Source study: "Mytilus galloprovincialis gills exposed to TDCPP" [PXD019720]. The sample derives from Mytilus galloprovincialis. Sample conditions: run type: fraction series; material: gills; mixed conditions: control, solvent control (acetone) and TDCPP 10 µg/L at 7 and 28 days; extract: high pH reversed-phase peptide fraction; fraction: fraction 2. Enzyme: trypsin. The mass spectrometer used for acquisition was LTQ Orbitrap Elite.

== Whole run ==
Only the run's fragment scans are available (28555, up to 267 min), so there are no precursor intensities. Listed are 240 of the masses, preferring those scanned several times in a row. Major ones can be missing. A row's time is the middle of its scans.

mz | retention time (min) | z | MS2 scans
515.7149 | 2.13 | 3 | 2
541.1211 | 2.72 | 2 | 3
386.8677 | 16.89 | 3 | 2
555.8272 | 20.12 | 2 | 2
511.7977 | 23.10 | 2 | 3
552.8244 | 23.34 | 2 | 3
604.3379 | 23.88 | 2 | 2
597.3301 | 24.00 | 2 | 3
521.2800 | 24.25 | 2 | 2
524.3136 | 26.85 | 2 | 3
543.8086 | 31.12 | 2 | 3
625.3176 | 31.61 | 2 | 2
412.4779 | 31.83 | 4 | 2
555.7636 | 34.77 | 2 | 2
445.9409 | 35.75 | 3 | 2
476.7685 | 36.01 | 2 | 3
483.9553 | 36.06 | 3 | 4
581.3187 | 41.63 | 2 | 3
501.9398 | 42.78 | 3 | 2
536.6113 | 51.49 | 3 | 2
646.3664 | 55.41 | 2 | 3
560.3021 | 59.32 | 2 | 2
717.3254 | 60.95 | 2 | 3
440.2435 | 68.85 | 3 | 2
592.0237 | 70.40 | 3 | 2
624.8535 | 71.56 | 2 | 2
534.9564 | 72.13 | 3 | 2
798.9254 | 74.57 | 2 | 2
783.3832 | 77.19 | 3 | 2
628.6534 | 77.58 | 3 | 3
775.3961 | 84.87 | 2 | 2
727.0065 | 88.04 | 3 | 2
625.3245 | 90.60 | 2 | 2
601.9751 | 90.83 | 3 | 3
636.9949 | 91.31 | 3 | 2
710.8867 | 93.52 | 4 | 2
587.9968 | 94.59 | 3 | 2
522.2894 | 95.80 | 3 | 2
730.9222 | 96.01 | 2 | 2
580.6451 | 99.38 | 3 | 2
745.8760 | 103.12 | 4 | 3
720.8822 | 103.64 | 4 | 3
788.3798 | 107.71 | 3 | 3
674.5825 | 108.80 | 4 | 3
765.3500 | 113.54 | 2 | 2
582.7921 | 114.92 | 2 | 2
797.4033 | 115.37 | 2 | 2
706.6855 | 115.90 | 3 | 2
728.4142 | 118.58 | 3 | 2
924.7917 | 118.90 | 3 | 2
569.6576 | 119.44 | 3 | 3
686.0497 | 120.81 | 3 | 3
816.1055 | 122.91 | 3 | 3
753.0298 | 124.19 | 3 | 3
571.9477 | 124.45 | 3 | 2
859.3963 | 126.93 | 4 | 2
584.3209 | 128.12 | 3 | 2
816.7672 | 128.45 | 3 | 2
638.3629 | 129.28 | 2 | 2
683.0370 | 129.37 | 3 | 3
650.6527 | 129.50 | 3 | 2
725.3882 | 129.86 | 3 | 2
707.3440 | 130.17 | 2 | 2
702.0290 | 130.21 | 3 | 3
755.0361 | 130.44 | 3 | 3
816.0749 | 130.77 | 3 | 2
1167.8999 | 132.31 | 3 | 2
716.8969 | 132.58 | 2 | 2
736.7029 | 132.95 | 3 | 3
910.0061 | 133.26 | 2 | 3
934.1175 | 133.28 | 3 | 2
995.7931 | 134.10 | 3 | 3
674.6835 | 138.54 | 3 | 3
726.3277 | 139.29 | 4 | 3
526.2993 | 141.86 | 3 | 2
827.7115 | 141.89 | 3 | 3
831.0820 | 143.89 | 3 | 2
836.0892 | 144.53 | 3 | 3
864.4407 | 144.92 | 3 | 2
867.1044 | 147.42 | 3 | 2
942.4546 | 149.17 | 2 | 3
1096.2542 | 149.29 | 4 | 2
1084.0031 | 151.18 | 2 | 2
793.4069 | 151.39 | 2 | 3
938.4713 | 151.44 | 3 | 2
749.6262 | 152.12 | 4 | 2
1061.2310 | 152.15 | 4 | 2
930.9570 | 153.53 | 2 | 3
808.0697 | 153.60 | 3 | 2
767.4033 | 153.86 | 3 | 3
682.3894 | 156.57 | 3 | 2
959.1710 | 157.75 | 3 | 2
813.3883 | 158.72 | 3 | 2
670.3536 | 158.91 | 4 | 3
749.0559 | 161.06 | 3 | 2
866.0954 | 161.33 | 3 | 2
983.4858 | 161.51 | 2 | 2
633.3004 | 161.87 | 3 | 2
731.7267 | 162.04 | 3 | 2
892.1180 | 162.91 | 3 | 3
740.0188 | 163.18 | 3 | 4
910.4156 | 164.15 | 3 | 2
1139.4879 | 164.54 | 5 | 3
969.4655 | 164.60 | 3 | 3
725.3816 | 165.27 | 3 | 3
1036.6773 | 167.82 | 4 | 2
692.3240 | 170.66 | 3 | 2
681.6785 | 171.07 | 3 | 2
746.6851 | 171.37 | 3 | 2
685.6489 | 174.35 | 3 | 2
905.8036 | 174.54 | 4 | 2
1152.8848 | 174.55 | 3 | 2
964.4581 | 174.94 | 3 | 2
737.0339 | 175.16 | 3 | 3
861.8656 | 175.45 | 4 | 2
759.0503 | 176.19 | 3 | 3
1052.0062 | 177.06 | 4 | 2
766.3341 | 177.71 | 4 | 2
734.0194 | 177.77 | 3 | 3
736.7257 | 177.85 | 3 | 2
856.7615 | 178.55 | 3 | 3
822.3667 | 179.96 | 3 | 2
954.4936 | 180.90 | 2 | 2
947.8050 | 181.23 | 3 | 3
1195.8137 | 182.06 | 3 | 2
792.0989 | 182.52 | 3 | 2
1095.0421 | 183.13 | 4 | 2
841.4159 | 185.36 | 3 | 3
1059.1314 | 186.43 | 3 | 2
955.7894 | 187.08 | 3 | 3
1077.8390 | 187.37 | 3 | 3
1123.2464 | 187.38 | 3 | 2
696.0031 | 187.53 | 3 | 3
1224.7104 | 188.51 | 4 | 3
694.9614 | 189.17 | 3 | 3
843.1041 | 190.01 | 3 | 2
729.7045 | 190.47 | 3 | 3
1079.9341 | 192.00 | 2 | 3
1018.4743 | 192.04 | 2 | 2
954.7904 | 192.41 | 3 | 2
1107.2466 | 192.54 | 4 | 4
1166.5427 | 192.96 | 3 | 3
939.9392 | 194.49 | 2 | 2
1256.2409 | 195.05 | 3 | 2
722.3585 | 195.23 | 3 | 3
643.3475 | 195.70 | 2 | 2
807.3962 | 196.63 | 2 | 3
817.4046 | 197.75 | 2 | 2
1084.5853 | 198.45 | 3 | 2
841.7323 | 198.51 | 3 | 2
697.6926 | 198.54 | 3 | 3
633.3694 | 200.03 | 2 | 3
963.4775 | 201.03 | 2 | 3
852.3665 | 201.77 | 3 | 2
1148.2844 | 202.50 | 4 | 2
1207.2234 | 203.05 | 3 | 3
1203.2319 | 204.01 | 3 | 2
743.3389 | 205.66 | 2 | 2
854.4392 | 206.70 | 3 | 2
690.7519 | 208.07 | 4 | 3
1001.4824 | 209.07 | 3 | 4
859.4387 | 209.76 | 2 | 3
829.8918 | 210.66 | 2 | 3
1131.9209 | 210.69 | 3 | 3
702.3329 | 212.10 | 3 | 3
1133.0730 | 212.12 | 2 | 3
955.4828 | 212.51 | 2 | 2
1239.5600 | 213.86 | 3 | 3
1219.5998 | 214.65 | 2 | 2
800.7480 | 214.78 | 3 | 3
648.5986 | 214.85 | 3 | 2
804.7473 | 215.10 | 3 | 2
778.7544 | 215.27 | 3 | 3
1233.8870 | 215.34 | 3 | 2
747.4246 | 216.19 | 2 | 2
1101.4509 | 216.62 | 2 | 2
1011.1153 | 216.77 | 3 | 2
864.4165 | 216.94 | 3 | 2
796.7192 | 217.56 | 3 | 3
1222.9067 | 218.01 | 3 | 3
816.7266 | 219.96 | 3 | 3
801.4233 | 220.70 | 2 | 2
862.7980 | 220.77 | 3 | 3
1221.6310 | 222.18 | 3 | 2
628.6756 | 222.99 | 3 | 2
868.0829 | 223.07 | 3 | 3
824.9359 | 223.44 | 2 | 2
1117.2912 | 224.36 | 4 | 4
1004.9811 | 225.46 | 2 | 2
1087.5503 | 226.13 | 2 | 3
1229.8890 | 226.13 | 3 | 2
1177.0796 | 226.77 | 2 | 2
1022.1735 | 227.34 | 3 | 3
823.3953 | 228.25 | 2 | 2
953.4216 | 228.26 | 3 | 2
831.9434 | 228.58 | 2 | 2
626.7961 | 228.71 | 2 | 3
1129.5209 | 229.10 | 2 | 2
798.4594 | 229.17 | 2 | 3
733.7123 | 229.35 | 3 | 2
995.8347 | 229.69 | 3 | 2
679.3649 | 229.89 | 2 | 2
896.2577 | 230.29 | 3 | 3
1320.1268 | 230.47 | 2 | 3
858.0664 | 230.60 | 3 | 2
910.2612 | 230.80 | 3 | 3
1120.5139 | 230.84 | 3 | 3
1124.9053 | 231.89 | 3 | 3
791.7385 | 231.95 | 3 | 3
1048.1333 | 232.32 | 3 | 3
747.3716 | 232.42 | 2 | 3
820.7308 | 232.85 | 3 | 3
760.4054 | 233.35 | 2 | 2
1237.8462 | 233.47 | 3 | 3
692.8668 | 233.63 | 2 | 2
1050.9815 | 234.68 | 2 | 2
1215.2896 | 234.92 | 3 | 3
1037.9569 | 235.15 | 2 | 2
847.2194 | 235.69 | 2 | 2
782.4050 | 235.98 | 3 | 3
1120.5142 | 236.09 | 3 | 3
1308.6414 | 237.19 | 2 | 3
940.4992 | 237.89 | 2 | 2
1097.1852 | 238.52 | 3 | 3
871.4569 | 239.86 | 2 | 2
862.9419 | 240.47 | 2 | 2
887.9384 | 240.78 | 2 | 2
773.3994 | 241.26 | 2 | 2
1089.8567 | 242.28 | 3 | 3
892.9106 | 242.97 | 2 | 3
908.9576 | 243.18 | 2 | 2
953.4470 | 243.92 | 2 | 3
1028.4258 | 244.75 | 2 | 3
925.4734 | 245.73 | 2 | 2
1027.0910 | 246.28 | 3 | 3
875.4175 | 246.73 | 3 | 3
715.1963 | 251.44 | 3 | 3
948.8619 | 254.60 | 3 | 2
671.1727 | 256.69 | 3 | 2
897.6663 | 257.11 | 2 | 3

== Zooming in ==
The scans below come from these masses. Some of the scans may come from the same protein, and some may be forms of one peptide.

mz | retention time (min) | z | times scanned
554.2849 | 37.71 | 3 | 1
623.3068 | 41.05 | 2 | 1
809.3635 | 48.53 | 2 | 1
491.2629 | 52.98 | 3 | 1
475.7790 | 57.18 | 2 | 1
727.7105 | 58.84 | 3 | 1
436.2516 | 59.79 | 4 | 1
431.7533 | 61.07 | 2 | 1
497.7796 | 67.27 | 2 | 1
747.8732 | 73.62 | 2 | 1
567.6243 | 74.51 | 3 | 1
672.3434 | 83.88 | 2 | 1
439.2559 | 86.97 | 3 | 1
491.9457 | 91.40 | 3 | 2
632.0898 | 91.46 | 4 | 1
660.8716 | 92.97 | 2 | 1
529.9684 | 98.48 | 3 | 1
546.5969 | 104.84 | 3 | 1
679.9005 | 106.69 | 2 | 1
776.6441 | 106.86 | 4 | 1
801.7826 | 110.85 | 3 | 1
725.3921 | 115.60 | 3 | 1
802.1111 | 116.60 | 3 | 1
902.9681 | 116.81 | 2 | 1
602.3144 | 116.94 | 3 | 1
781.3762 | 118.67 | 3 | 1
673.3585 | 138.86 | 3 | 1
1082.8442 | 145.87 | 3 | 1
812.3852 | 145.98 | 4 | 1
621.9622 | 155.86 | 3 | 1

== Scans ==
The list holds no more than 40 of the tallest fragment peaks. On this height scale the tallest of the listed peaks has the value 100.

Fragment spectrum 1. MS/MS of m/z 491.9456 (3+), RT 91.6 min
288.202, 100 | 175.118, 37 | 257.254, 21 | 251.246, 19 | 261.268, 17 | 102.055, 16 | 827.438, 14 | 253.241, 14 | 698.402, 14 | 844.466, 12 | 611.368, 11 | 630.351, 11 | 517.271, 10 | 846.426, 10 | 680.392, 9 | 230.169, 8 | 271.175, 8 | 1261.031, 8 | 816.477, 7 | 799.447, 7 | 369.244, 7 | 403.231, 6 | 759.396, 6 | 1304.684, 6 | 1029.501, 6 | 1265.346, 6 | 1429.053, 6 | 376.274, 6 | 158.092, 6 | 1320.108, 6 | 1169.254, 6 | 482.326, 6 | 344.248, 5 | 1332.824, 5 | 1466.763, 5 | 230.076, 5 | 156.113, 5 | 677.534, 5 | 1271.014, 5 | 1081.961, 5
Rank 1: [TMT6plex]-RLESELNDLR
Probability correct: 0.99
From: Myosin heavy chain (MGAL_10B062845, A0A8B6EPW8)
Ions assigned:
288.202 → y2
175.118 → y1
102.055 → immonium E
827.438 → b5-NH3
698.402 → b4-NH3
844.466 → b5
611.368 → b3-NH3
630.351 → y5
517.271 → y4
846.426 → y7
230.169 → tag ion
271.175 → y2-NH3
816.477 → a5
403.231 → y3
759.396 → y6
158.092 → y1-NH3
482.326 → b2-NH3
230.076 → internal ND

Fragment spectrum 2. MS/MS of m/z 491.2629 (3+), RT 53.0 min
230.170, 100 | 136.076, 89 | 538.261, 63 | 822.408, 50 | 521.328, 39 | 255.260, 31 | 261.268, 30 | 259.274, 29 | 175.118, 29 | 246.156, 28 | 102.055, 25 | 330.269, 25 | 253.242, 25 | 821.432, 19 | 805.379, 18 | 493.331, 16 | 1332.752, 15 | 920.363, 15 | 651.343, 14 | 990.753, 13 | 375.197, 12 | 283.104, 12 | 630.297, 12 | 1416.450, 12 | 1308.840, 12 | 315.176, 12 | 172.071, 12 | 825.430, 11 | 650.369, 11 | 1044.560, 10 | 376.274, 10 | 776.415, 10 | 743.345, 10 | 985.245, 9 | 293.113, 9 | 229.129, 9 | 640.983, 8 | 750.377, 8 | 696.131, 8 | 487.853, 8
Rank 1: K[TMT6plex]YEGNLYEAR
Probability correct: 0.95
From: Myosin heavy chain (MGAL_10B062845, A0A8B6EPW8)
Ions assigned:
230.170 → tag ion
136.076 → immonium Y
538.261 → y4
822.408 → y7
521.328 → b2
175.118 → y1
246.156 → y2
102.055 → immonium E
330.269 → a1
821.432 → b5
805.379 → y7-NH3
493.331 → a2
651.343 → y5
375.197 → y3
172.071 → internal GN
650.369 → b3
293.113 → internal YE
229.129 → y2-NH3

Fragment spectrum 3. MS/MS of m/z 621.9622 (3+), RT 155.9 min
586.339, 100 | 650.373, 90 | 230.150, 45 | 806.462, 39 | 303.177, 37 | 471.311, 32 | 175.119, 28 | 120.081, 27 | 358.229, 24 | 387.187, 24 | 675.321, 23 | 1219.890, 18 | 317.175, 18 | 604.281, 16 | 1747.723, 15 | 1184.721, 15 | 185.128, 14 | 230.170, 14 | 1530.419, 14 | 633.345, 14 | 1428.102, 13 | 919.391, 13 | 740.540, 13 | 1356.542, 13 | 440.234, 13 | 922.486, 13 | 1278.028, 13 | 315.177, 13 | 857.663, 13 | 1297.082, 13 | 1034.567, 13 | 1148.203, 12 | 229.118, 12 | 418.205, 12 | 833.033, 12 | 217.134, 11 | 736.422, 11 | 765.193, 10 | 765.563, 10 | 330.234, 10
Rank 1: [TMT6plex]-QIDPFDDEAWDQR
Probability correct: 0.99
From: Meiosis-specific nuclear structural protein 1 (MGAL_10B002829, A0A8B6FQY4)
Ions assigned:
586.339 → b3
303.177 → y2
471.311 → b2
175.119 → y1
120.081 → immonium F
358.229 → b1
675.321 → y5
604.281 → y4
230.170 → tag ion
919.391 → y7
418.205 → y3
330.234 → a1

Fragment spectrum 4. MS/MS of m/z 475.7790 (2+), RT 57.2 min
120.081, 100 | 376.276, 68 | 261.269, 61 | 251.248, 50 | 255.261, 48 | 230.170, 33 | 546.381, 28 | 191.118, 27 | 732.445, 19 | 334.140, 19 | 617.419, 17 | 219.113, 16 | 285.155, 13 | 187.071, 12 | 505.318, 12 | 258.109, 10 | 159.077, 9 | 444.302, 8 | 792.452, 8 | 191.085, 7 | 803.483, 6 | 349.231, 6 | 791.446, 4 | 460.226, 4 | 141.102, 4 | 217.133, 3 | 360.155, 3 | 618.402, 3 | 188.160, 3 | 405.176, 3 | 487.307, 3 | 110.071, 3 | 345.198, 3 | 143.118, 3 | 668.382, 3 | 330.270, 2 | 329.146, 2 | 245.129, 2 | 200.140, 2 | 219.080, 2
Rank 1: FADAAVK[TMT6plex]
Probability correct: 0.98
From: Leucyl aminopeptidase (MGAL_10B063438, A0A8B6EFR5)
Ions assigned:
120.081 → immonium F
376.276 → y1
230.170 → tag ion
546.381 → y3
191.118 → a2
732.445 → y5
334.140 → b3
617.419 → y4
219.113 → b2
187.071 → internal AD
258.109 → internal ADA
159.077 → internal AD-CO
803.483 → y6
405.176 → b4
329.146 → internal ADAA

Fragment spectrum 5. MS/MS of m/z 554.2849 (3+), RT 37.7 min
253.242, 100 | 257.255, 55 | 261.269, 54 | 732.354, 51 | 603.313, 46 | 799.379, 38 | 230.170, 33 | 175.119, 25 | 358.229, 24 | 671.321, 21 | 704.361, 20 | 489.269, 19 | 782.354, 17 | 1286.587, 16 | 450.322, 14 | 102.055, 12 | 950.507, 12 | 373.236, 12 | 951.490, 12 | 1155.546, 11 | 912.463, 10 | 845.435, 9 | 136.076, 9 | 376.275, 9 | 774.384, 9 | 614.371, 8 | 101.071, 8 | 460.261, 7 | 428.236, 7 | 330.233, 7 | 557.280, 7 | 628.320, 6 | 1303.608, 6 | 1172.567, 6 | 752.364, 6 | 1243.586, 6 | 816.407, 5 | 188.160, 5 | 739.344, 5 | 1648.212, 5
Rank 1: [TMT6plex]-QMNEIQNENRR
Probability correct: 0.98
From: Dynein regulatory complex subunit 4 (MGAL_10B047056, A0A8B6FMQ5)
Ions assigned:
732.354 → b4
603.313 → b3
799.379 → y6-NH3
230.170 → tag ion
175.119 → y1
358.229 → b1
671.321 → y5-NH3
704.361 → a4
489.269 → b2
1286.587 → y10-NH3
102.055 → immonium E
1155.546 → y9-NH3
912.463 → y7-NH3
845.435 → b5
101.071 → immonium Q
428.236 → y3-NH3
330.233 → a1
557.280 → y4-NH3
1303.608 → y10
1172.567 → y9
816.407 → y6

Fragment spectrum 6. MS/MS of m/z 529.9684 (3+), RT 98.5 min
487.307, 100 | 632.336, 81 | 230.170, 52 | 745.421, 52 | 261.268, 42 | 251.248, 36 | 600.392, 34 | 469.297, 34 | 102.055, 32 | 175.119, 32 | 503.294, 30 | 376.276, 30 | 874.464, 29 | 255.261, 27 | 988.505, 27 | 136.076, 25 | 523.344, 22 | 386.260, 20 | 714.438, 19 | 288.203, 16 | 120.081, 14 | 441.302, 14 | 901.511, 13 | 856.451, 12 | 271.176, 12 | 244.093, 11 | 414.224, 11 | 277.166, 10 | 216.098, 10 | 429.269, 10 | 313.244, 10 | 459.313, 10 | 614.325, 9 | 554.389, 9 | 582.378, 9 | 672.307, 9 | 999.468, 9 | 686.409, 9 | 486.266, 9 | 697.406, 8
Rank 1: EK[TMT6plex]LNELENTLR
Probability correct: 0.99
From: Myosin heavy chain (MGAL_10B062845, A0A8B6EPW8)
Ions assigned:
487.307 → b2
632.336 → y5
230.170 → tag ion
745.421 → y6
600.392 → b3
469.297 → b2-H2O
102.055 → a1
175.119 → y1
503.294 → y4
874.464 → y7
988.505 → y8
714.438 → b4
288.203 → y2
856.451 → y7-H2O
271.176 → y2-NH3
244.093 → internal NE
216.098 → internal NT
459.313 → a2
614.325 → y5-H2O
582.378 → b3-H2O
486.266 → y4-NH3
697.406 → b4-NH3

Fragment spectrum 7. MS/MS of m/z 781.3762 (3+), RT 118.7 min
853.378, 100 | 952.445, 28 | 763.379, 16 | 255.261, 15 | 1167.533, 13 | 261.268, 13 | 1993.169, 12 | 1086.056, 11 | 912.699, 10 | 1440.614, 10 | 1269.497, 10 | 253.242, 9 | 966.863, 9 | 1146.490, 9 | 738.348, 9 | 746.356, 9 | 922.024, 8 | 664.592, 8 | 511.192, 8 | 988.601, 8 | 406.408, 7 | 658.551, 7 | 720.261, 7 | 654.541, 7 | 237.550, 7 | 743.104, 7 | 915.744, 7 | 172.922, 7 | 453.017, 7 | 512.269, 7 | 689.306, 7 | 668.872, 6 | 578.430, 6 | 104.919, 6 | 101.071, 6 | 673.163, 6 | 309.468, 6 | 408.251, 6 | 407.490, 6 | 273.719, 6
Rank 1: [TMT6plex]-SEYEDVLQANNSPSTMTAR
Probability correct: 0.60
From: Leucyl aminopeptidase (MGAL_10B063438, A0A8B6EFR5), if the peptide is right
Ions assigned:
853.378 → b5
952.445 → b6
763.379 → y7
738.348 → b4
746.356 → y7-NH3
101.071 → immonium Q

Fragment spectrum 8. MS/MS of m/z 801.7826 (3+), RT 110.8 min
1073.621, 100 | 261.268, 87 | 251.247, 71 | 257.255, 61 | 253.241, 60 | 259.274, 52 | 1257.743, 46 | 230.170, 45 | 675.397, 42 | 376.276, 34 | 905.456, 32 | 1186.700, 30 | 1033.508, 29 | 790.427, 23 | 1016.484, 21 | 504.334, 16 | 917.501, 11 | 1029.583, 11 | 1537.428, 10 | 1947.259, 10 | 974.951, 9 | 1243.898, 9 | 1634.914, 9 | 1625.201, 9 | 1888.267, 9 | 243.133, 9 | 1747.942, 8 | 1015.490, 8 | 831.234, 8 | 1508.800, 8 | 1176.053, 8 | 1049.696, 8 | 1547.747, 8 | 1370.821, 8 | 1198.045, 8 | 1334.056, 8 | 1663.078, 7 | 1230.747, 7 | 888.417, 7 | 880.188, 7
Rank 1: [TMT6plex]-K[TMT6plex]LEEDLAIQDDGNQK[TMT6plex]
Probability correct: 0.99
From: Myosin heavy chain (MGAL_10B062845, A0A8B6EPW8)
Ions assigned:
1073.621 → b5
1257.743 → b7
230.170 → tag ion
675.397 → y4
376.276 → y1
905.456 → y6
1186.700 → b6
1033.508 → y7
790.427 → y5
1016.484 → y7-NH3
504.334 → y2
243.133 → internal LE
1015.490 → y7-H2O
1370.821 → b8
888.417 → y6-NH3

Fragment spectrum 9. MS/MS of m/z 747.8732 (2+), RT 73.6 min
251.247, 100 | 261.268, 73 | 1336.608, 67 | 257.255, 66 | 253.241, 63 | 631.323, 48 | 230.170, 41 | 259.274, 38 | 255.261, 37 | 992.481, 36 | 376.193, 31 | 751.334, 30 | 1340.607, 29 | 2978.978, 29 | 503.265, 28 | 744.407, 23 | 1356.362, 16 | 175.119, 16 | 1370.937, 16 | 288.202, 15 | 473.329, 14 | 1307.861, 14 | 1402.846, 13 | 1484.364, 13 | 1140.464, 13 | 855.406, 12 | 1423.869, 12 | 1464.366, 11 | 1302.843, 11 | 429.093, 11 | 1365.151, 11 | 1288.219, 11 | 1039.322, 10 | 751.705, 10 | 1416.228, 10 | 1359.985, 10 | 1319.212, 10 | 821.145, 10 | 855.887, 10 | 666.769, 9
Rank 1: [TMT6plex]-SADQIPYDSNR
Probability correct: 0.85
From: ShKT domain-containing protein (MGAL_10B075428, A0A8B6G1Y9)
Ions assigned:
631.323 → b4
230.170 → tag ion
992.481 → y8
376.193 → y3
751.334 → y6
503.265 → b3
744.407 → b5
175.119 → y1

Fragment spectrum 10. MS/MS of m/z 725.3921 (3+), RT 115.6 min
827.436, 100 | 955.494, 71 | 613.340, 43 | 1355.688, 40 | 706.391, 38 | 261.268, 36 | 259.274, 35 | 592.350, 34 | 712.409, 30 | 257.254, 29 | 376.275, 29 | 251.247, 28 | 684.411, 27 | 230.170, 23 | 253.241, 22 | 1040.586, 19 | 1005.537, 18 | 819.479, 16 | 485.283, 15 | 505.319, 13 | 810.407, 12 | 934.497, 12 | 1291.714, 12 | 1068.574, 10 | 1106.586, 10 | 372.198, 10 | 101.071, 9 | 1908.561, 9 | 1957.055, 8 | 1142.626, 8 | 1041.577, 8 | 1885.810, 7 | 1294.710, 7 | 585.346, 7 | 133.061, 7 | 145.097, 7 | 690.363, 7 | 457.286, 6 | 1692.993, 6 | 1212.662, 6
Rank 1: RSQLQVDQLTADLNSEK[TMT6plex]
Probability correct: 0.99
From: Myosin heavy chain (MGAL_10B062845, A0A8B6EPW8)
Ions assigned:
827.436 → b7
955.494 → b8
613.340 → b5
1355.688 → b12
706.391 → y4
592.350 → y3
712.409 → b6
376.275 → y1
684.411 → a6
230.170 → tag ion
1040.586 → a9
1005.537 → y7
819.479 → y5
485.283 → b4
505.319 → y2
810.407 → b7-NH3
934.497 → y6
1068.574 → b9
1106.586 → y8
372.198 → b3
101.071 → immonium Q
585.346 → a5
457.286 → a4

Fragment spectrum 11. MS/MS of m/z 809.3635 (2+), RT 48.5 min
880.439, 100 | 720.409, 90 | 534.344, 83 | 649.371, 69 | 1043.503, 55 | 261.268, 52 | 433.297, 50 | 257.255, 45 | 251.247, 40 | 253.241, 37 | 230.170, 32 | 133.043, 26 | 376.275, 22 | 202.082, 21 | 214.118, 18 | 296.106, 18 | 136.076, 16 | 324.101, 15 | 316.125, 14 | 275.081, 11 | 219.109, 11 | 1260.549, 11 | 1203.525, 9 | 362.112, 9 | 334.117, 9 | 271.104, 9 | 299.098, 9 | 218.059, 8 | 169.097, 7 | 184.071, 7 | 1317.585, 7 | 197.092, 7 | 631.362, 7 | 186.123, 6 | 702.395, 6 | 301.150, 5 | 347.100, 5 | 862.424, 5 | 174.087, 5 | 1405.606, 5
Rank 1: VNSGGC[Carbamidomethyl]YC[Carbamidomethyl]ADTGK[TMT6plex]
Probability correct: 0.99
From: C1q domain-containing protein (MGAL_10B068460, A0A8B6BRR3)
Ions assigned:
880.439 → y6
720.409 → y5
534.344 → y3
649.371 → y4
1043.503 → y7
433.297 → y2
230.170 → tag ion
133.043 → immonium C(cam)
376.275 → y1
202.082 → internal NS
214.118 → b2
296.106 → internal C[Carbamidomethyl]Y-CO
136.076 → immonium Y
324.101 → internal C[Carbamidomethyl]Y
316.125 → internal NSGG
275.081 → internal GGC[Carbamidomethyl]
1260.549 → y9
1203.525 → y8
362.112 → internal SGGC[Carbamidomethyl]
218.059 → internal GC[Carbamidomethyl]
184.071 → internal NS-H2O
1317.585 → y10
197.092 → b2-NH3
631.362 → y4-H2O
186.123 → a2
702.395 → y5-H2O
301.150 → b3
347.100 → internal C[Carbamidomethyl]AD
862.424 → y6-H2O
174.087 → internal NS-CO

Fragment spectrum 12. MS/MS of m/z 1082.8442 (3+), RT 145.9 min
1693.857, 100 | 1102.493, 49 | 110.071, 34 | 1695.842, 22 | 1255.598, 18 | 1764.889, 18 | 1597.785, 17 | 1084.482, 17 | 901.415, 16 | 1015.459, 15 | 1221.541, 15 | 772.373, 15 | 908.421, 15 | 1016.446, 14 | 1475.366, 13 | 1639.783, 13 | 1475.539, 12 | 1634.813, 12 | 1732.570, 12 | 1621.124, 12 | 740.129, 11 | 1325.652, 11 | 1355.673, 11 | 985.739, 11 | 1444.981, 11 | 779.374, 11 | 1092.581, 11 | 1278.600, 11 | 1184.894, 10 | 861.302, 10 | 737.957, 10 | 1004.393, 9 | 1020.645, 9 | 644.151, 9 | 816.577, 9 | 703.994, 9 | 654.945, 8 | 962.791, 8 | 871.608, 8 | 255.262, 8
Rank 1: [TMT6plex]-YYTDENSHNEAPLEVFTVEQGQQYR
Probability correct: 0.90
From: Uncharacterized protein (MGAL_10B039392, A0A8B6ENM9)
Ions assigned:
1693.857 → y14
1102.493 → b7
110.071 → immonium H
1255.598 → y10
1764.889 → y15
1084.482 → b7-H2O
901.415 → b5
1015.459 → b6
1221.541 → b8-H2O
772.373 → b4
908.421 → y7
779.374 → y6

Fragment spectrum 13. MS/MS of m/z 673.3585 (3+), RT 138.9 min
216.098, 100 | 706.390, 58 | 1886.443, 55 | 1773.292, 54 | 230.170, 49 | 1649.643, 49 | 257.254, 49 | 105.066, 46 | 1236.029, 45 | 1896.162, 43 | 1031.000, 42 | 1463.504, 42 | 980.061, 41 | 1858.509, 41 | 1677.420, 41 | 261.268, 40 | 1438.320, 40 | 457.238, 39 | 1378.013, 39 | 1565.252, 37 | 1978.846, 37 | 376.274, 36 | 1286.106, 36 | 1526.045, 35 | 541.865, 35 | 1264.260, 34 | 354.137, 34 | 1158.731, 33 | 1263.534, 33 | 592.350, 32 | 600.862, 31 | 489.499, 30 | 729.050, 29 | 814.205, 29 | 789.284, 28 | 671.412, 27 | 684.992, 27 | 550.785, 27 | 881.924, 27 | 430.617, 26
Relative to scan 10, the neutral mass is about 156.10 Da lighter. Recurring here: scan 10's y1, y3 and y4. Shifted by that mass: that scan's b3 to 216.098 (b2 here), b5 to 457.238 (b4 here).
Rank 1: SQLQVDQLTADLNSEK[TMT6plex]
Probability correct: 0.90
From: Myosin heavy chain (MGAL_10B062845, A0A8B6EPW8)
Ions assigned:
216.098 → b2
706.390 → y4
230.170 → tag ion
457.238 → b4
376.274 → y1
592.350 → y3

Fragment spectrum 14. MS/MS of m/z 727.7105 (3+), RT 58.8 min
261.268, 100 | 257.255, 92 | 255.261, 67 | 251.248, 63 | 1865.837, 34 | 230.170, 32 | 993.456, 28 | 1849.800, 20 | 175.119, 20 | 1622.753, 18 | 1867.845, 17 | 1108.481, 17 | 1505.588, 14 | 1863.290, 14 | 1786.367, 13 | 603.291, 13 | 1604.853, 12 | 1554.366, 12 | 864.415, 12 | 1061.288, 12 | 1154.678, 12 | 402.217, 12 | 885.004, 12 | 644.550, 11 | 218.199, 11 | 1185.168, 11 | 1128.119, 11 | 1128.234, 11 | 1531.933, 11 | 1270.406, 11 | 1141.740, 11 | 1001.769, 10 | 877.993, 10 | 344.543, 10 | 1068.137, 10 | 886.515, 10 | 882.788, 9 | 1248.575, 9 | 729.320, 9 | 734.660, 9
Rank 1: [TMT6plex]-GDNSIK[TMT6plex]DESASGSVSNR
Probability correct: 0.90
From: Fibronectin type-III domain-containing protein (MGAL_10B092166, A0A8B6BZ99)
Ions assigned:
230.170 → tag ion
993.456 → y10
175.119 → y1
1108.481 → y11
603.291 → b4
864.415 → y9
402.217 → b2

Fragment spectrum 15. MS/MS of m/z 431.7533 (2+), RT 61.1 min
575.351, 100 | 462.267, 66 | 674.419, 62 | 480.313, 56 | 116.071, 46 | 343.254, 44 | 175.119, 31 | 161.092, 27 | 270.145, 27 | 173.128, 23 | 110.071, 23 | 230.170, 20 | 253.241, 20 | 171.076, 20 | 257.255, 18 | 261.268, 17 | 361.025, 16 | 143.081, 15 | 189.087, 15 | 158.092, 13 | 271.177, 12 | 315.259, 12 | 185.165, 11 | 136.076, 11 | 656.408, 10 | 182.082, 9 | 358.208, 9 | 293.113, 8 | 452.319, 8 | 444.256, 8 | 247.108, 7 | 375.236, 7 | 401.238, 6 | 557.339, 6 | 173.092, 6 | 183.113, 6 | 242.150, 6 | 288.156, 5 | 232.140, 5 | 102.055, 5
Rank 1: STVLSSLR
Probability correct: 0.99
From: Myosin heavy chain (MGAL_10B062845, A0A8B6EPW8)
Ions assigned:
575.351 → y5
462.267 → y4
674.419 → y6
175.119 → y1
161.092 → a2
270.145 → b3-H2O
171.076 → b2-H2O
189.087 → b2
158.092 → y1-NH3
271.177 → y2-NH3
656.408 → y6-H2O
358.208 → y3-NH3
444.256 → y4-H2O
375.236 → y3
401.238 → b4
557.339 → y5-H2O
288.156 → b3

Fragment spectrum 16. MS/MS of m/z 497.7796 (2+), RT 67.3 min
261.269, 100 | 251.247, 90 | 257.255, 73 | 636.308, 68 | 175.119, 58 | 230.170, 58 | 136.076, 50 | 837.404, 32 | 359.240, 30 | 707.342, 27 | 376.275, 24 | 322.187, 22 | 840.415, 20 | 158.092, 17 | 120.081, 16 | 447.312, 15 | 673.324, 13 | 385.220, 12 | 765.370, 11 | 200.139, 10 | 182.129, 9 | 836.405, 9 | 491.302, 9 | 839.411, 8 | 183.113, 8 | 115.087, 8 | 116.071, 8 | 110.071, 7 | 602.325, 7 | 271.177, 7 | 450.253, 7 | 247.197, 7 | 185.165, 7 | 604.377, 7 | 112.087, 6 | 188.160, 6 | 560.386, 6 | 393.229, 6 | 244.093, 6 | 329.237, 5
Rank 1: [TMT6plex]-YGADALR
Probability correct: 0.45
From: Isoleucine--tRNA ligase, cytoplasmic (MGAL_10B019699, A0A8B6DZ60), if the peptide is right
Ions assigned:
636.308 → b4
175.119 → y1
230.170 → tag ion
136.076 → immonium Y
359.240 → y3
707.342 → b5
158.092 → y1-NH3
602.325 → y6
271.177 → y2-NH3
450.253 → b2
112.087 → immonium R-NH3
393.229 → b1
244.093 → internal GAD

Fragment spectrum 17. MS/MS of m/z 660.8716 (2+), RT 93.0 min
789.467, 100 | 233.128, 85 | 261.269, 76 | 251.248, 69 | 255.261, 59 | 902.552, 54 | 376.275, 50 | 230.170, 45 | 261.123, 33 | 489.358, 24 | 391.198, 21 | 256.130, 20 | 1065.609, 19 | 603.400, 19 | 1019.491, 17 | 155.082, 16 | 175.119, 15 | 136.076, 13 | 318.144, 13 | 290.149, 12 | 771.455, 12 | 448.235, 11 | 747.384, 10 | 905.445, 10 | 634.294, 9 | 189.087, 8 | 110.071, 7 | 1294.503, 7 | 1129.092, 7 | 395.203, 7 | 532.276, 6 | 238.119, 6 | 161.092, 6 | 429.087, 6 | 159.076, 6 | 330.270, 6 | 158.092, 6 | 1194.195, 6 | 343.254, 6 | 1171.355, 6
Rank 1: TGPYLEGNLK[TMT6plex]
Probability correct: 0.99
From: Uncharacterized protein (MGAL_10B022933, A0A8B6BU79)
Ions assigned:
789.467 → y5
902.552 → y6
376.275 → y1
230.170 → tag ion
489.358 → y2
256.130 → b3
1065.609 → y7
603.400 → y3
136.076 → immonium Y
318.144 → internal GPY
771.455 → y5-H2O
532.276 → b5
238.119 → b3-H2O
159.076 → b2

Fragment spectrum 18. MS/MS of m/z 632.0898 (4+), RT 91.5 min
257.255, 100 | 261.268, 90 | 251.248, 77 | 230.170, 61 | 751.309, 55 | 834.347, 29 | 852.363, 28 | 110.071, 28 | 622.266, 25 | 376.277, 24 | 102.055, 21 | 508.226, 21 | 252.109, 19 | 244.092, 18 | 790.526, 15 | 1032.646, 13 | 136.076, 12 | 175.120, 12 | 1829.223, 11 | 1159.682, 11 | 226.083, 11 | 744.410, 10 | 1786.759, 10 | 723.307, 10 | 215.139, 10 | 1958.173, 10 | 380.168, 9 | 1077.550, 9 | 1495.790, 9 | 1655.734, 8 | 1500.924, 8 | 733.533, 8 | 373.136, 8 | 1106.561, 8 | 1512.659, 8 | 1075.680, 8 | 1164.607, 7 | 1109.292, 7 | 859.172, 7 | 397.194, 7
Rank 1: HNQQNETLNEELENVK[TMT6plex]K[TMT6plex]
Probability correct: 0.99
From: Myosin heavy chain (MGAL_10B062845, A0A8B6EPW8)
Ions assigned:
230.170 → tag ion
751.309 → b6
834.347 → b7-H2O
852.363 → b7
110.071 → immonium H
622.266 → b5
376.277 → y1
102.055 → immonium E
508.226 → b4
252.109 → b2
380.168 → b3
733.533 → y2
373.136 → internal NEE
1075.680 → y5

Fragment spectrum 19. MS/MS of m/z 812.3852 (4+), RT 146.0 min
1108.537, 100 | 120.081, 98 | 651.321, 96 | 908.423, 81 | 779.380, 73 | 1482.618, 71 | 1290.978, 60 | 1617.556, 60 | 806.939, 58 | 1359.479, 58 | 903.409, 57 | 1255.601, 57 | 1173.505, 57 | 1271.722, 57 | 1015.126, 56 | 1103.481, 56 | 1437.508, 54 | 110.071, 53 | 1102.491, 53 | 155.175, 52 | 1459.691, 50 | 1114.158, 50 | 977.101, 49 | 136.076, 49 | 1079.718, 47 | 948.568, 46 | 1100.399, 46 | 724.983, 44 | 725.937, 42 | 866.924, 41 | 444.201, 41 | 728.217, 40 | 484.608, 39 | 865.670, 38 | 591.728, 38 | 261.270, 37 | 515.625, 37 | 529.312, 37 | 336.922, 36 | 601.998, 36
Same neutral mass as scan 12, in a different charge state and at about the same time. Recurring here: scan 12's b7, y6, y7 and y10.
Rank 1: [TMT6plex]-YYTDENSHNEAPLEVFTVEQGQQYR
Probability correct: 0.90
From: Uncharacterized protein (MGAL_10B039392, A0A8B6ENM9)
Ions assigned:
1108.537 → y9
120.081 → immonium F
651.321 → y5
908.423 → y7
779.380 → y6
1255.601 → y10
110.071 → immonium H
1102.491 → b7
136.076 → immonium Y

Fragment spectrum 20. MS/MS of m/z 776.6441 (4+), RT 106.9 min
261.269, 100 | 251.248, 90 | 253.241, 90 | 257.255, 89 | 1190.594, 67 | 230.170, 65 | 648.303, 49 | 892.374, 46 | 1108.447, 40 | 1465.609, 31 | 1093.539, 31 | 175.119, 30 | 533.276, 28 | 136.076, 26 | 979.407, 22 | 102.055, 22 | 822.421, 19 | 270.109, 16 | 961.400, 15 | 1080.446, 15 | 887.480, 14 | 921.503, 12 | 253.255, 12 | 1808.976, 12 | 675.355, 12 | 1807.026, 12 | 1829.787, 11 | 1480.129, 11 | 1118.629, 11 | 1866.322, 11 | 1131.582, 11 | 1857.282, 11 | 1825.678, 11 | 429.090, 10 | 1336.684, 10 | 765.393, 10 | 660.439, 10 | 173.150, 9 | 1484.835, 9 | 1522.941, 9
Rank 1: [TMT6plex]-STDDEDSELEDYK[TMT6plex]ITEDQK[TMT6plex]R
Probability correct: 0.90
From: Coiled-coil domain-containing protein 181 (MGAL_10B032529, A0A8B6CN81)
Ions assigned:
230.170 → tag ion
648.303 → b4
892.374 → b6
1108.447 → b8
1465.609 → b11
175.119 → y1
533.276 → b3
136.076 → immonium Y
979.407 → b7
102.055 → immonium E
961.400 → b7-H2O
887.480 → y5-NH3
1118.629 → y7
765.393 → internal EDYK[TMT6plex]
660.439 → y3

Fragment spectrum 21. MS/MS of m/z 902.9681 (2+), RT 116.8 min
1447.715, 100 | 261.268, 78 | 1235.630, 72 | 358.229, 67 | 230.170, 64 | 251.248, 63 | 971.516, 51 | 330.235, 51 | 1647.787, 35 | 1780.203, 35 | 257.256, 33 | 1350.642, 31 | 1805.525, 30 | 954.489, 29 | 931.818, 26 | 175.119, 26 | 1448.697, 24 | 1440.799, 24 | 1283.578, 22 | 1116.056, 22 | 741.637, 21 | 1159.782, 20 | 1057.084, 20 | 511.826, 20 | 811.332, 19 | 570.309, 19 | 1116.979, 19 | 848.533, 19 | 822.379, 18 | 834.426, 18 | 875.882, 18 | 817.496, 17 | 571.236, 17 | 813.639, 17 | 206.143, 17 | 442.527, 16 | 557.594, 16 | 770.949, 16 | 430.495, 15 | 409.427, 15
Rank 1: [TMT6plex]-QPDYTPTEQDILR
Probability correct: 0.90
From: Guanine nucleotide-binding protein G(s) subunit alpha (MGAL_10B058888, A0A8B6HDX4)
Ions assigned:
1447.715 → y12
1235.630 → y10
358.229 → b1
230.170 → tag ion
971.516 → y8
330.235 → a1
954.489 → y8-NH3
175.119 → y1
570.309 → b3
834.426 → b5
571.236 → internal PTEQD

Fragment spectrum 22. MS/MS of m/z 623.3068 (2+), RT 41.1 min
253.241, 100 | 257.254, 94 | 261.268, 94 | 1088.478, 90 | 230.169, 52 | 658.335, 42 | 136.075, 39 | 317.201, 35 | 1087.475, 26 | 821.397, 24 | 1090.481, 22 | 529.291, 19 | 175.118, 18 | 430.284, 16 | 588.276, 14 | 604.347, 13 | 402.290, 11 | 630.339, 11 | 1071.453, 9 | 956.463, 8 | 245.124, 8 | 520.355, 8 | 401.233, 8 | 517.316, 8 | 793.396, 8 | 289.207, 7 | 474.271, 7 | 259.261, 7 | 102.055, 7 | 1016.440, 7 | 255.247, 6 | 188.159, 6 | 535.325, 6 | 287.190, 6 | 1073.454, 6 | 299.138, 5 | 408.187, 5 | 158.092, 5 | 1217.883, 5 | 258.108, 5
Rank 1: [TMT6plex]-GNQEYYSR
Probability correct: 0.99
From: Tight junction protein 1 (MGAL_10B072246, A0A8B6EJM4)
Ions assigned:
230.169 → tag ion
658.335 → b4
136.075 → immonium Y
821.397 → b5
529.291 → b3
175.118 → y1
588.276 → y4
630.339 → a4
245.124 → y2-NH3
401.233 → b2
793.396 → a5
102.055 → immonium E
287.190 → b1
408.187 → y3-NH3
158.092 → y1-NH3

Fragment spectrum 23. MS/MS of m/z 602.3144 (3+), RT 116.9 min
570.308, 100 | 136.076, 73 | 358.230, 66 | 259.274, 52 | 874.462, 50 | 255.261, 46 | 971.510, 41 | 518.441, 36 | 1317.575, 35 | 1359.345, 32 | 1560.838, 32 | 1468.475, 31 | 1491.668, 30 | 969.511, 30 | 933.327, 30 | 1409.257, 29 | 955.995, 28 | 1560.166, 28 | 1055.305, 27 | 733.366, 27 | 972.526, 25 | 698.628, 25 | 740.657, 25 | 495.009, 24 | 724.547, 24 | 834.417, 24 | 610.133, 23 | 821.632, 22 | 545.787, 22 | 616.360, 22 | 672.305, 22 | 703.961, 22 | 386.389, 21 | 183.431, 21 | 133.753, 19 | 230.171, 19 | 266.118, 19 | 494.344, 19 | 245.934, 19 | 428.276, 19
Same neutral mass as scan 21, in a different charge state and at about the same time. Recurring here: scan 21's b1, b3, b5 and y8.
Rank 1: [TMT6plex]-QPDYTPTEQDILR
Probability correct: 0.90
From: Guanine nucleotide-binding protein G(s) subunit alpha (MGAL_10B058888, A0A8B6HDX4)
Ions assigned:
570.308 → b3
136.076 → immonium Y
358.230 → b1
874.462 → y7
971.510 → y8
733.366 → b4
834.417 → b5
230.171 → tag ion

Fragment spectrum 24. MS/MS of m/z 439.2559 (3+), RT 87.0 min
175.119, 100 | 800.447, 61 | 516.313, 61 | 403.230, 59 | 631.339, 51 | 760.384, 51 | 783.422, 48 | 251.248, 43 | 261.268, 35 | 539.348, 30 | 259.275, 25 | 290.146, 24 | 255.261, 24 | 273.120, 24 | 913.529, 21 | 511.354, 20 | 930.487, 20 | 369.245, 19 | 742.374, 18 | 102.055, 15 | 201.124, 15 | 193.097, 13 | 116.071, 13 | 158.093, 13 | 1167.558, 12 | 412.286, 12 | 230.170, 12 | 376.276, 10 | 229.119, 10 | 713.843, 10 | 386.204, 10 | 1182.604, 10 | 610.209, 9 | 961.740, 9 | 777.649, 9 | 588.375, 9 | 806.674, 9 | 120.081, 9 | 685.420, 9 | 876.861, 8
Rank 1: [TMT6plex]-RAVEDLIDR
Probability correct: 0.99
From: Meiosis-specific nuclear structural protein 1 (MGAL_10B002829, A0A8B6FQY4)
Ions assigned:
175.119 → y1
800.447 → b5
516.313 → y4
403.230 → y3
631.339 → y5
760.384 → y6
783.422 → b5-NH3
539.348 → b3-NH3
290.146 → y2
273.120 → y2-NH3
913.529 → b6
930.487 → y8
742.374 → y6-H2O
102.055 → immonium E
201.124 → internal VE-CO
158.093 → y1-NH3
230.170 → tag ion
229.119 → internal VE
386.204 → y3-NH3
685.420 → b4

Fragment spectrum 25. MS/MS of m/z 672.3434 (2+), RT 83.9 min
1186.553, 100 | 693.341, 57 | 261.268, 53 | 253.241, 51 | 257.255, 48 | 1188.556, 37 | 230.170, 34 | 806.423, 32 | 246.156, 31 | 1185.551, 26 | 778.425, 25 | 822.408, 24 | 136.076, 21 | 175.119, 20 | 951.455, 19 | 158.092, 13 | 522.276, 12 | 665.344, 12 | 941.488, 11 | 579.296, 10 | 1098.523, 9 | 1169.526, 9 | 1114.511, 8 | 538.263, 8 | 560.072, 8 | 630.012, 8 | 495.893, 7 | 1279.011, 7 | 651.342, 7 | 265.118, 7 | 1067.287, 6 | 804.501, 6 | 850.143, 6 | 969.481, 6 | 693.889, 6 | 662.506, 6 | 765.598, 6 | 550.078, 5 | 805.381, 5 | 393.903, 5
Against scan 2, the neutral mass is about 128.09 Da lighter. The peaks in common include scan 2's y1, y2, y4, y5 and y7. Moved by the same mass: scan 2's b3 to 522.276 (b2 here), b5 to 693.341 (b4 here).
Rank 1: [TMT6plex]-YEGNLYEAR
Probability correct: 0.99
From: Myosin heavy chain (MGAL_10B062845, A0A8B6EPW8)
Ions assigned:
693.341 → b4
230.170 → tag ion
806.423 → b5
246.156 → y2
778.425 → a5
822.408 → y7
136.076 → immonium Y
175.119 → y1
951.455 → y8
158.092 → y1-NH3
522.276 → b2
665.344 → a4
941.488 → a6
579.296 → b3
1098.523 → b7
538.263 → y4
651.342 → y5
969.481 → b6
805.381 → y7-NH3

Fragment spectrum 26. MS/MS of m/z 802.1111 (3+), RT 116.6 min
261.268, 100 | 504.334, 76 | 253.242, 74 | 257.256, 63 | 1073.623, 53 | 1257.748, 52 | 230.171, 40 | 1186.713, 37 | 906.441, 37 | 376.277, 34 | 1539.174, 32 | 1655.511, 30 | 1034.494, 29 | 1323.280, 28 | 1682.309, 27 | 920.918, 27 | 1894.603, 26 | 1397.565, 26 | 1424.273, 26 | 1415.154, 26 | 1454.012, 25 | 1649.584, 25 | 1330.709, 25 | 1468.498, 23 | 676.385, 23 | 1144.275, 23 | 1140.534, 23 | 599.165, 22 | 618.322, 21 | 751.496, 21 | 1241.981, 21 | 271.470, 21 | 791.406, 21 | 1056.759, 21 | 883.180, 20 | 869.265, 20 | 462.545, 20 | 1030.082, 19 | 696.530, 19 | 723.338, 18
Against scan 8, this peptide measures about 0.99 Da heavier. Shared peaks include that scan's b5, b6, b7, y1 and y2. Shifted by that mass: scan 8's y4 to 676.385, y5 to 791.406, y6 to 906.441, y7 to 1034.494.
Rank 1: [TMT6plex]-K[TMT6plex]LEEDLAIQDDGN[Deamidated]QK[TMT6plex]
Probability correct: 0.98
From: Myosin heavy chain (MGAL_10B062845, A0A8B6EPW8)
Ions assigned:
504.334 → y2
1073.623 → b5
1257.748 → b7
230.171 → tag ion
1186.713 → b6
906.441 → y6
376.277 → y1
1034.494 → y7
676.385 → y4
791.406 → y5

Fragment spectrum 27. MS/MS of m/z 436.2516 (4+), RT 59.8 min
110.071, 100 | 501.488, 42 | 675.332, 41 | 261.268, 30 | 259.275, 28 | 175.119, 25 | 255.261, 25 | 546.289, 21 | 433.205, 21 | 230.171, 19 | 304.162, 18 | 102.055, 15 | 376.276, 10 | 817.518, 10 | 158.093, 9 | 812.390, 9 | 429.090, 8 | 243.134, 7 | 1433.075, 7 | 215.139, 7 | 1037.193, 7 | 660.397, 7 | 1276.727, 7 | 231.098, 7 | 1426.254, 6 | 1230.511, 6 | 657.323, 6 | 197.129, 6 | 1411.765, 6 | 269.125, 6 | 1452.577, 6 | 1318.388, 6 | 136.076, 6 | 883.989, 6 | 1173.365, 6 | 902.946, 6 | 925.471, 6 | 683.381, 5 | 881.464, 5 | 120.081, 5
Rank 1: [TMT6plex]-K[TMT6plex]TEIHEIEER
Probability correct: 0.99
From: Dynein regulatory complex subunit 4 (MGAL_10B047056, A0A8B6FMQ5)
Ions assigned:
110.071 → immonium H
675.332 → y5
175.119 → y1
546.289 → y4
433.205 → y3
230.171 → tag ion
304.162 → y2
102.055 → immonium E
817.518 → b3
158.093 → y1-NH3
812.390 → y6
243.134 → internal EI
215.139 → internal EI-CO
231.098 → internal TE
657.323 → y5-H2O
925.471 → y7

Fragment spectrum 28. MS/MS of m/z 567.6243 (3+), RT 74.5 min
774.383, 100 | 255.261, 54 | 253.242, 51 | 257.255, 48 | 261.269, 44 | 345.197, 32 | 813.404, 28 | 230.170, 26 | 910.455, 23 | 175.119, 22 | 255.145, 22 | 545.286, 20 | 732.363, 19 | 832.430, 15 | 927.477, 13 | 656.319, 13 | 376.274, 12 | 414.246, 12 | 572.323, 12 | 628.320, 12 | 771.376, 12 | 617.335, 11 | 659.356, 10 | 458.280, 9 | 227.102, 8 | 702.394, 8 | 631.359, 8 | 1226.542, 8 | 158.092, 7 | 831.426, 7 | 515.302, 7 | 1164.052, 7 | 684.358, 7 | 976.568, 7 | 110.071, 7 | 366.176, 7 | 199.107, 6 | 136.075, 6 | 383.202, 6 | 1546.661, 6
Rank 1: [TMT6plex]-DIGGSDPERMAAPR
Probability correct: 0.99
From: Leucyl aminopeptidase (MGAL_10B063438, A0A8B6EFR5)
Ions assigned:
774.383 → b6
345.197 → b1
813.404 → y7-NH3
230.170 → tag ion
910.455 → y8-NH3
175.119 → y1
255.145 → y2-NH3
545.286 → y5
927.477 → y8
656.319 → internal PERMAA
414.246 → y4
572.323 → b4
659.356 → b5
458.280 → b2
227.102 → internal PE
631.359 → a5
158.092 → y1-NH3
515.302 → b3
684.358 → y6-NH3
199.107 → internal PE-CO
383.202 → internal PER

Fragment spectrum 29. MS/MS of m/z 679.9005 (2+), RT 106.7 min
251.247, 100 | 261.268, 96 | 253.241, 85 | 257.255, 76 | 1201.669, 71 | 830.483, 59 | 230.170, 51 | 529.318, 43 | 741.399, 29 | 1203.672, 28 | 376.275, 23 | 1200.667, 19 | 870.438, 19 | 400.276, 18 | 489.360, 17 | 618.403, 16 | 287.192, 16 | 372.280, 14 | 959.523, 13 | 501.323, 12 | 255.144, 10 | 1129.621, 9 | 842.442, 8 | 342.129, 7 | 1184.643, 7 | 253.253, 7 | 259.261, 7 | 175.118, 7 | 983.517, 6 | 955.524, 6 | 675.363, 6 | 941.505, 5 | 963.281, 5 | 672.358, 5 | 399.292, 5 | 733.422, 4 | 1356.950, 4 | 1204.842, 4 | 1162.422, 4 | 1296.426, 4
Rank 1: [TMT6plex]-GIEPDELK[TMT6plex]
Probability correct: 0.98
From: Tight junction protein 1 (MGAL_10B072246, A0A8B6EJM4)
Ions assigned:
830.483 → y5
230.170 → tag ion
529.318 → b3
741.399 → b5
376.275 → y1
870.438 → b6
400.276 → b2
489.360 → y2
618.403 → y3
287.192 → b1
372.280 → a2
959.523 → y6
501.323 → a3
842.442 → a6
342.129 → internal EPD
983.517 → b7
955.524 → a7
941.505 → y6-H2O

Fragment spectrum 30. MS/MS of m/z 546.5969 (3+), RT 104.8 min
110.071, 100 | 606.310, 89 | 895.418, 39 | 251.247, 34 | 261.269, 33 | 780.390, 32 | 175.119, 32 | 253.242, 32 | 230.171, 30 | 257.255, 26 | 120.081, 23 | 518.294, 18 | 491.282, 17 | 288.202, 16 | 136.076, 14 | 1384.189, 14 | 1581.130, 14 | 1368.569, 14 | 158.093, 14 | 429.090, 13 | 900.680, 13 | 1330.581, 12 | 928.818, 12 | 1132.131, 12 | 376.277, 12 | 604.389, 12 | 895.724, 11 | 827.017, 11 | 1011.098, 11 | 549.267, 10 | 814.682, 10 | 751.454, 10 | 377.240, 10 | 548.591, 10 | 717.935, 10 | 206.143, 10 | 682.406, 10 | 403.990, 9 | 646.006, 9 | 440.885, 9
Rank 1: [TMT6plex]-FNDHDFDTEIR
Probability correct: 0.99
From: SAM domain-containing protein (MGAL_10B032726, A0A8B6EMG7)
Ions assigned:
110.071 → immonium H
606.310 → b3
895.418 → y7
780.390 → y6
175.119 → y1
230.171 → tag ion
120.081 → immonium F
518.294 → y4
491.282 → b2
288.202 → y2
158.093 → y1-NH3
377.240 → b1

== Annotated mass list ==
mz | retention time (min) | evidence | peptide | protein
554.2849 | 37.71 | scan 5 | [TMT6plex]-QMNEIQNENRR | Dynein regulatory complex subunit 4 (A0A8B6FMQ5)
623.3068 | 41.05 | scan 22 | [TMT6plex]-GNQEYYSR | Tight junction protein 1 (A0A8B6EJM4)
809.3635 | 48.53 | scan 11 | VNSGGC[Carbamidomethyl]YC[Carbamidomethyl]ADTGK[TMT6plex] | C1q domain-containing protein (A0A8B6BRR3)
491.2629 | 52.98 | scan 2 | K[TMT6plex]YEGNLYEAR | Myosin heavy chain (A0A8B6EPW8)
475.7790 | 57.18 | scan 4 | FADAAVK[TMT6plex] | Leucyl aminopeptidase (A0A8B6EFR5)
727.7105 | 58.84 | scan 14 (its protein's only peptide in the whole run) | [TMT6plex]-GDNSIK[TMT6plex]DESASGSVSNR | Fibronectin type-III domain-containing protein (A0A8B6BZ99) (rests on one peptide)
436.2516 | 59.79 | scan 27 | [TMT6plex]-K[TMT6plex]TEIHEIEER | Dynein regulatory complex subunit 4 (A0A8B6FMQ5)
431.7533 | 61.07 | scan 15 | STVLSSLR | Myosin heavy chain (A0A8B6EPW8)
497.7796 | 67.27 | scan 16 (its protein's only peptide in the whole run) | [TMT6plex]-YGADALR (only a guess) | Isoleucine--tRNA ligase, cytoplasmic (A0A8B6DZ60), if the peptide is right (rests on one peptide)
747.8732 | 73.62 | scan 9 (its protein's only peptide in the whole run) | [TMT6plex]-SADQIPYDSNR | ShKT domain-containing protein (A0A8B6G1Y9) (rests on one peptide)
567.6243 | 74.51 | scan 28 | [TMT6plex]-DIGGSDPERMAAPR | Leucyl aminopeptidase (A0A8B6EFR5)
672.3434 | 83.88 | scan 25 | [TMT6plex]-YEGNLYEAR | Myosin heavy chain (A0A8B6EPW8)
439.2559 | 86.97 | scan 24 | [TMT6plex]-RAVEDLIDR | Meiosis-specific nuclear structural protein 1 (A0A8B6FQY4)
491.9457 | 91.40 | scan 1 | [TMT6plex]-RLESELNDLR | Myosin heavy chain (A0A8B6EPW8)
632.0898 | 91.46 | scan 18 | HNQQNETLNEELENVK[TMT6plex]K[TMT6plex] | Myosin heavy chain (A0A8B6EPW8)
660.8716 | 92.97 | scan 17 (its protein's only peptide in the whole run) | TGPYLEGNLK[TMT6plex] | Uncharacterized protein (A0A8B6BU79) (rests on one peptide)
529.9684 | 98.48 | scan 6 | EK[TMT6plex]LNELENTLR | Myosin heavy chain (A0A8B6EPW8)
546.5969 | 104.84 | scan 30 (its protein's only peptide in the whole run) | [TMT6plex]-FNDHDFDTEIR | SAM domain-containing protein (A0A8B6EMG7) (rests on one peptide)
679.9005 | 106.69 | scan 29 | [TMT6plex]-GIEPDELK[TMT6plex] | Tight junction protein 1 (A0A8B6EJM4)
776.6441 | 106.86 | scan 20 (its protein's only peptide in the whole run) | [TMT6plex]-STDDEDSELEDYK[TMT6plex]ITEDQK[TMT6plex]R | Coiled-coil domain-containing protein 181 (A0A8B6CN81) (rests on one peptide)
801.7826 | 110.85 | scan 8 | [TMT6plex]-K[TMT6plex]LEEDLAIQDDGNQK[TMT6plex] | Myosin heavy chain (A0A8B6EPW8)
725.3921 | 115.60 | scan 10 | RSQLQVDQLTADLNSEK[TMT6plex] | Myosin heavy chain (A0A8B6EPW8)
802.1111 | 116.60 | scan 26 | [TMT6plex]-K[TMT6plex]LEEDLAIQDDGN[Deamidated]QK[TMT6plex] | Myosin heavy chain (A0A8B6EPW8)
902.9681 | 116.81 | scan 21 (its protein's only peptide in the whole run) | [TMT6plex]-QPDYTPTEQDILR | Guanine nucleotide-binding protein G(s) subunit alpha (A0A8B6HDX4) (rests on one peptide)
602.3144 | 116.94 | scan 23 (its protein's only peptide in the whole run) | [TMT6plex]-QPDYTPTEQDILR | Guanine nucleotide-binding protein G(s) subunit alpha (A0A8B6HDX4) (rests on one peptide)
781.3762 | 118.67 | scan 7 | [TMT6plex]-SEYEDVLQANNSPSTMTAR (uncertain) | Leucyl aminopeptidase (A0A8B6EFR5), if the peptide is right
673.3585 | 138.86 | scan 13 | SQLQVDQLTADLNSEK[TMT6plex] | Myosin heavy chain (A0A8B6EPW8)
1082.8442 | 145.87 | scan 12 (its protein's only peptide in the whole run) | [TMT6plex]-YYTDENSHNEAPLEVFTVEQGQQYR | Uncharacterized protein (A0A8B6ENM9) (rests on one peptide)
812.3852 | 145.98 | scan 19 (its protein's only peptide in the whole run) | [TMT6plex]-YYTDENSHNEAPLEVFTVEQGQQYR | Uncharacterized protein (A0A8B6ENM9) (rests on one peptide)
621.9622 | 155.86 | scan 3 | [TMT6plex]-QIDPFDDEAWDQR | Meiosis-specific nuclear structural protein 1 (A0A8B6FQY4)

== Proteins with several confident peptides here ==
- Scans 1, 2, 6, 8, 10, 13, 15, 18, 25 and 26: 9 peptides of Myosin heavy chain (MGAL_10B062845, A0A8B6EPW8). These scans cover residues 507-521, 584-593, 714-723, 726-742, 1286-1302, 1324-1334 and 1463-1470 of its 1489 residues.
- Scans 3 and 24: 2 peptides of Meiosis-specific nuclear structural protein 1 (MGAL_10B002829, A0A8B6FQY4). These scans cover residues 441-449 and 524-536 of its 537 residues.
- Scans 4 and 28: 2 peptides of Leucyl aminopeptidase (MGAL_10B063438, A0A8B6EFR5). These scans cover residues 90-96 and 184-197 of its 518 residues. Scan 7 may belong here too.
- Scans 5 and 27: 2 peptides of Dynein regulatory complex subunit 4 (MGAL_10B047056, A0A8B6FMQ5). These scans cover residues 496-505 and 559-569 of its 769 residues.
- Scans 22 and 29: 2 peptides of Tight junction protein 1 (MGAL_10B072246, A0A8B6EJM4). These scans cover residues 551-558 and 658-665 of its 877 residues.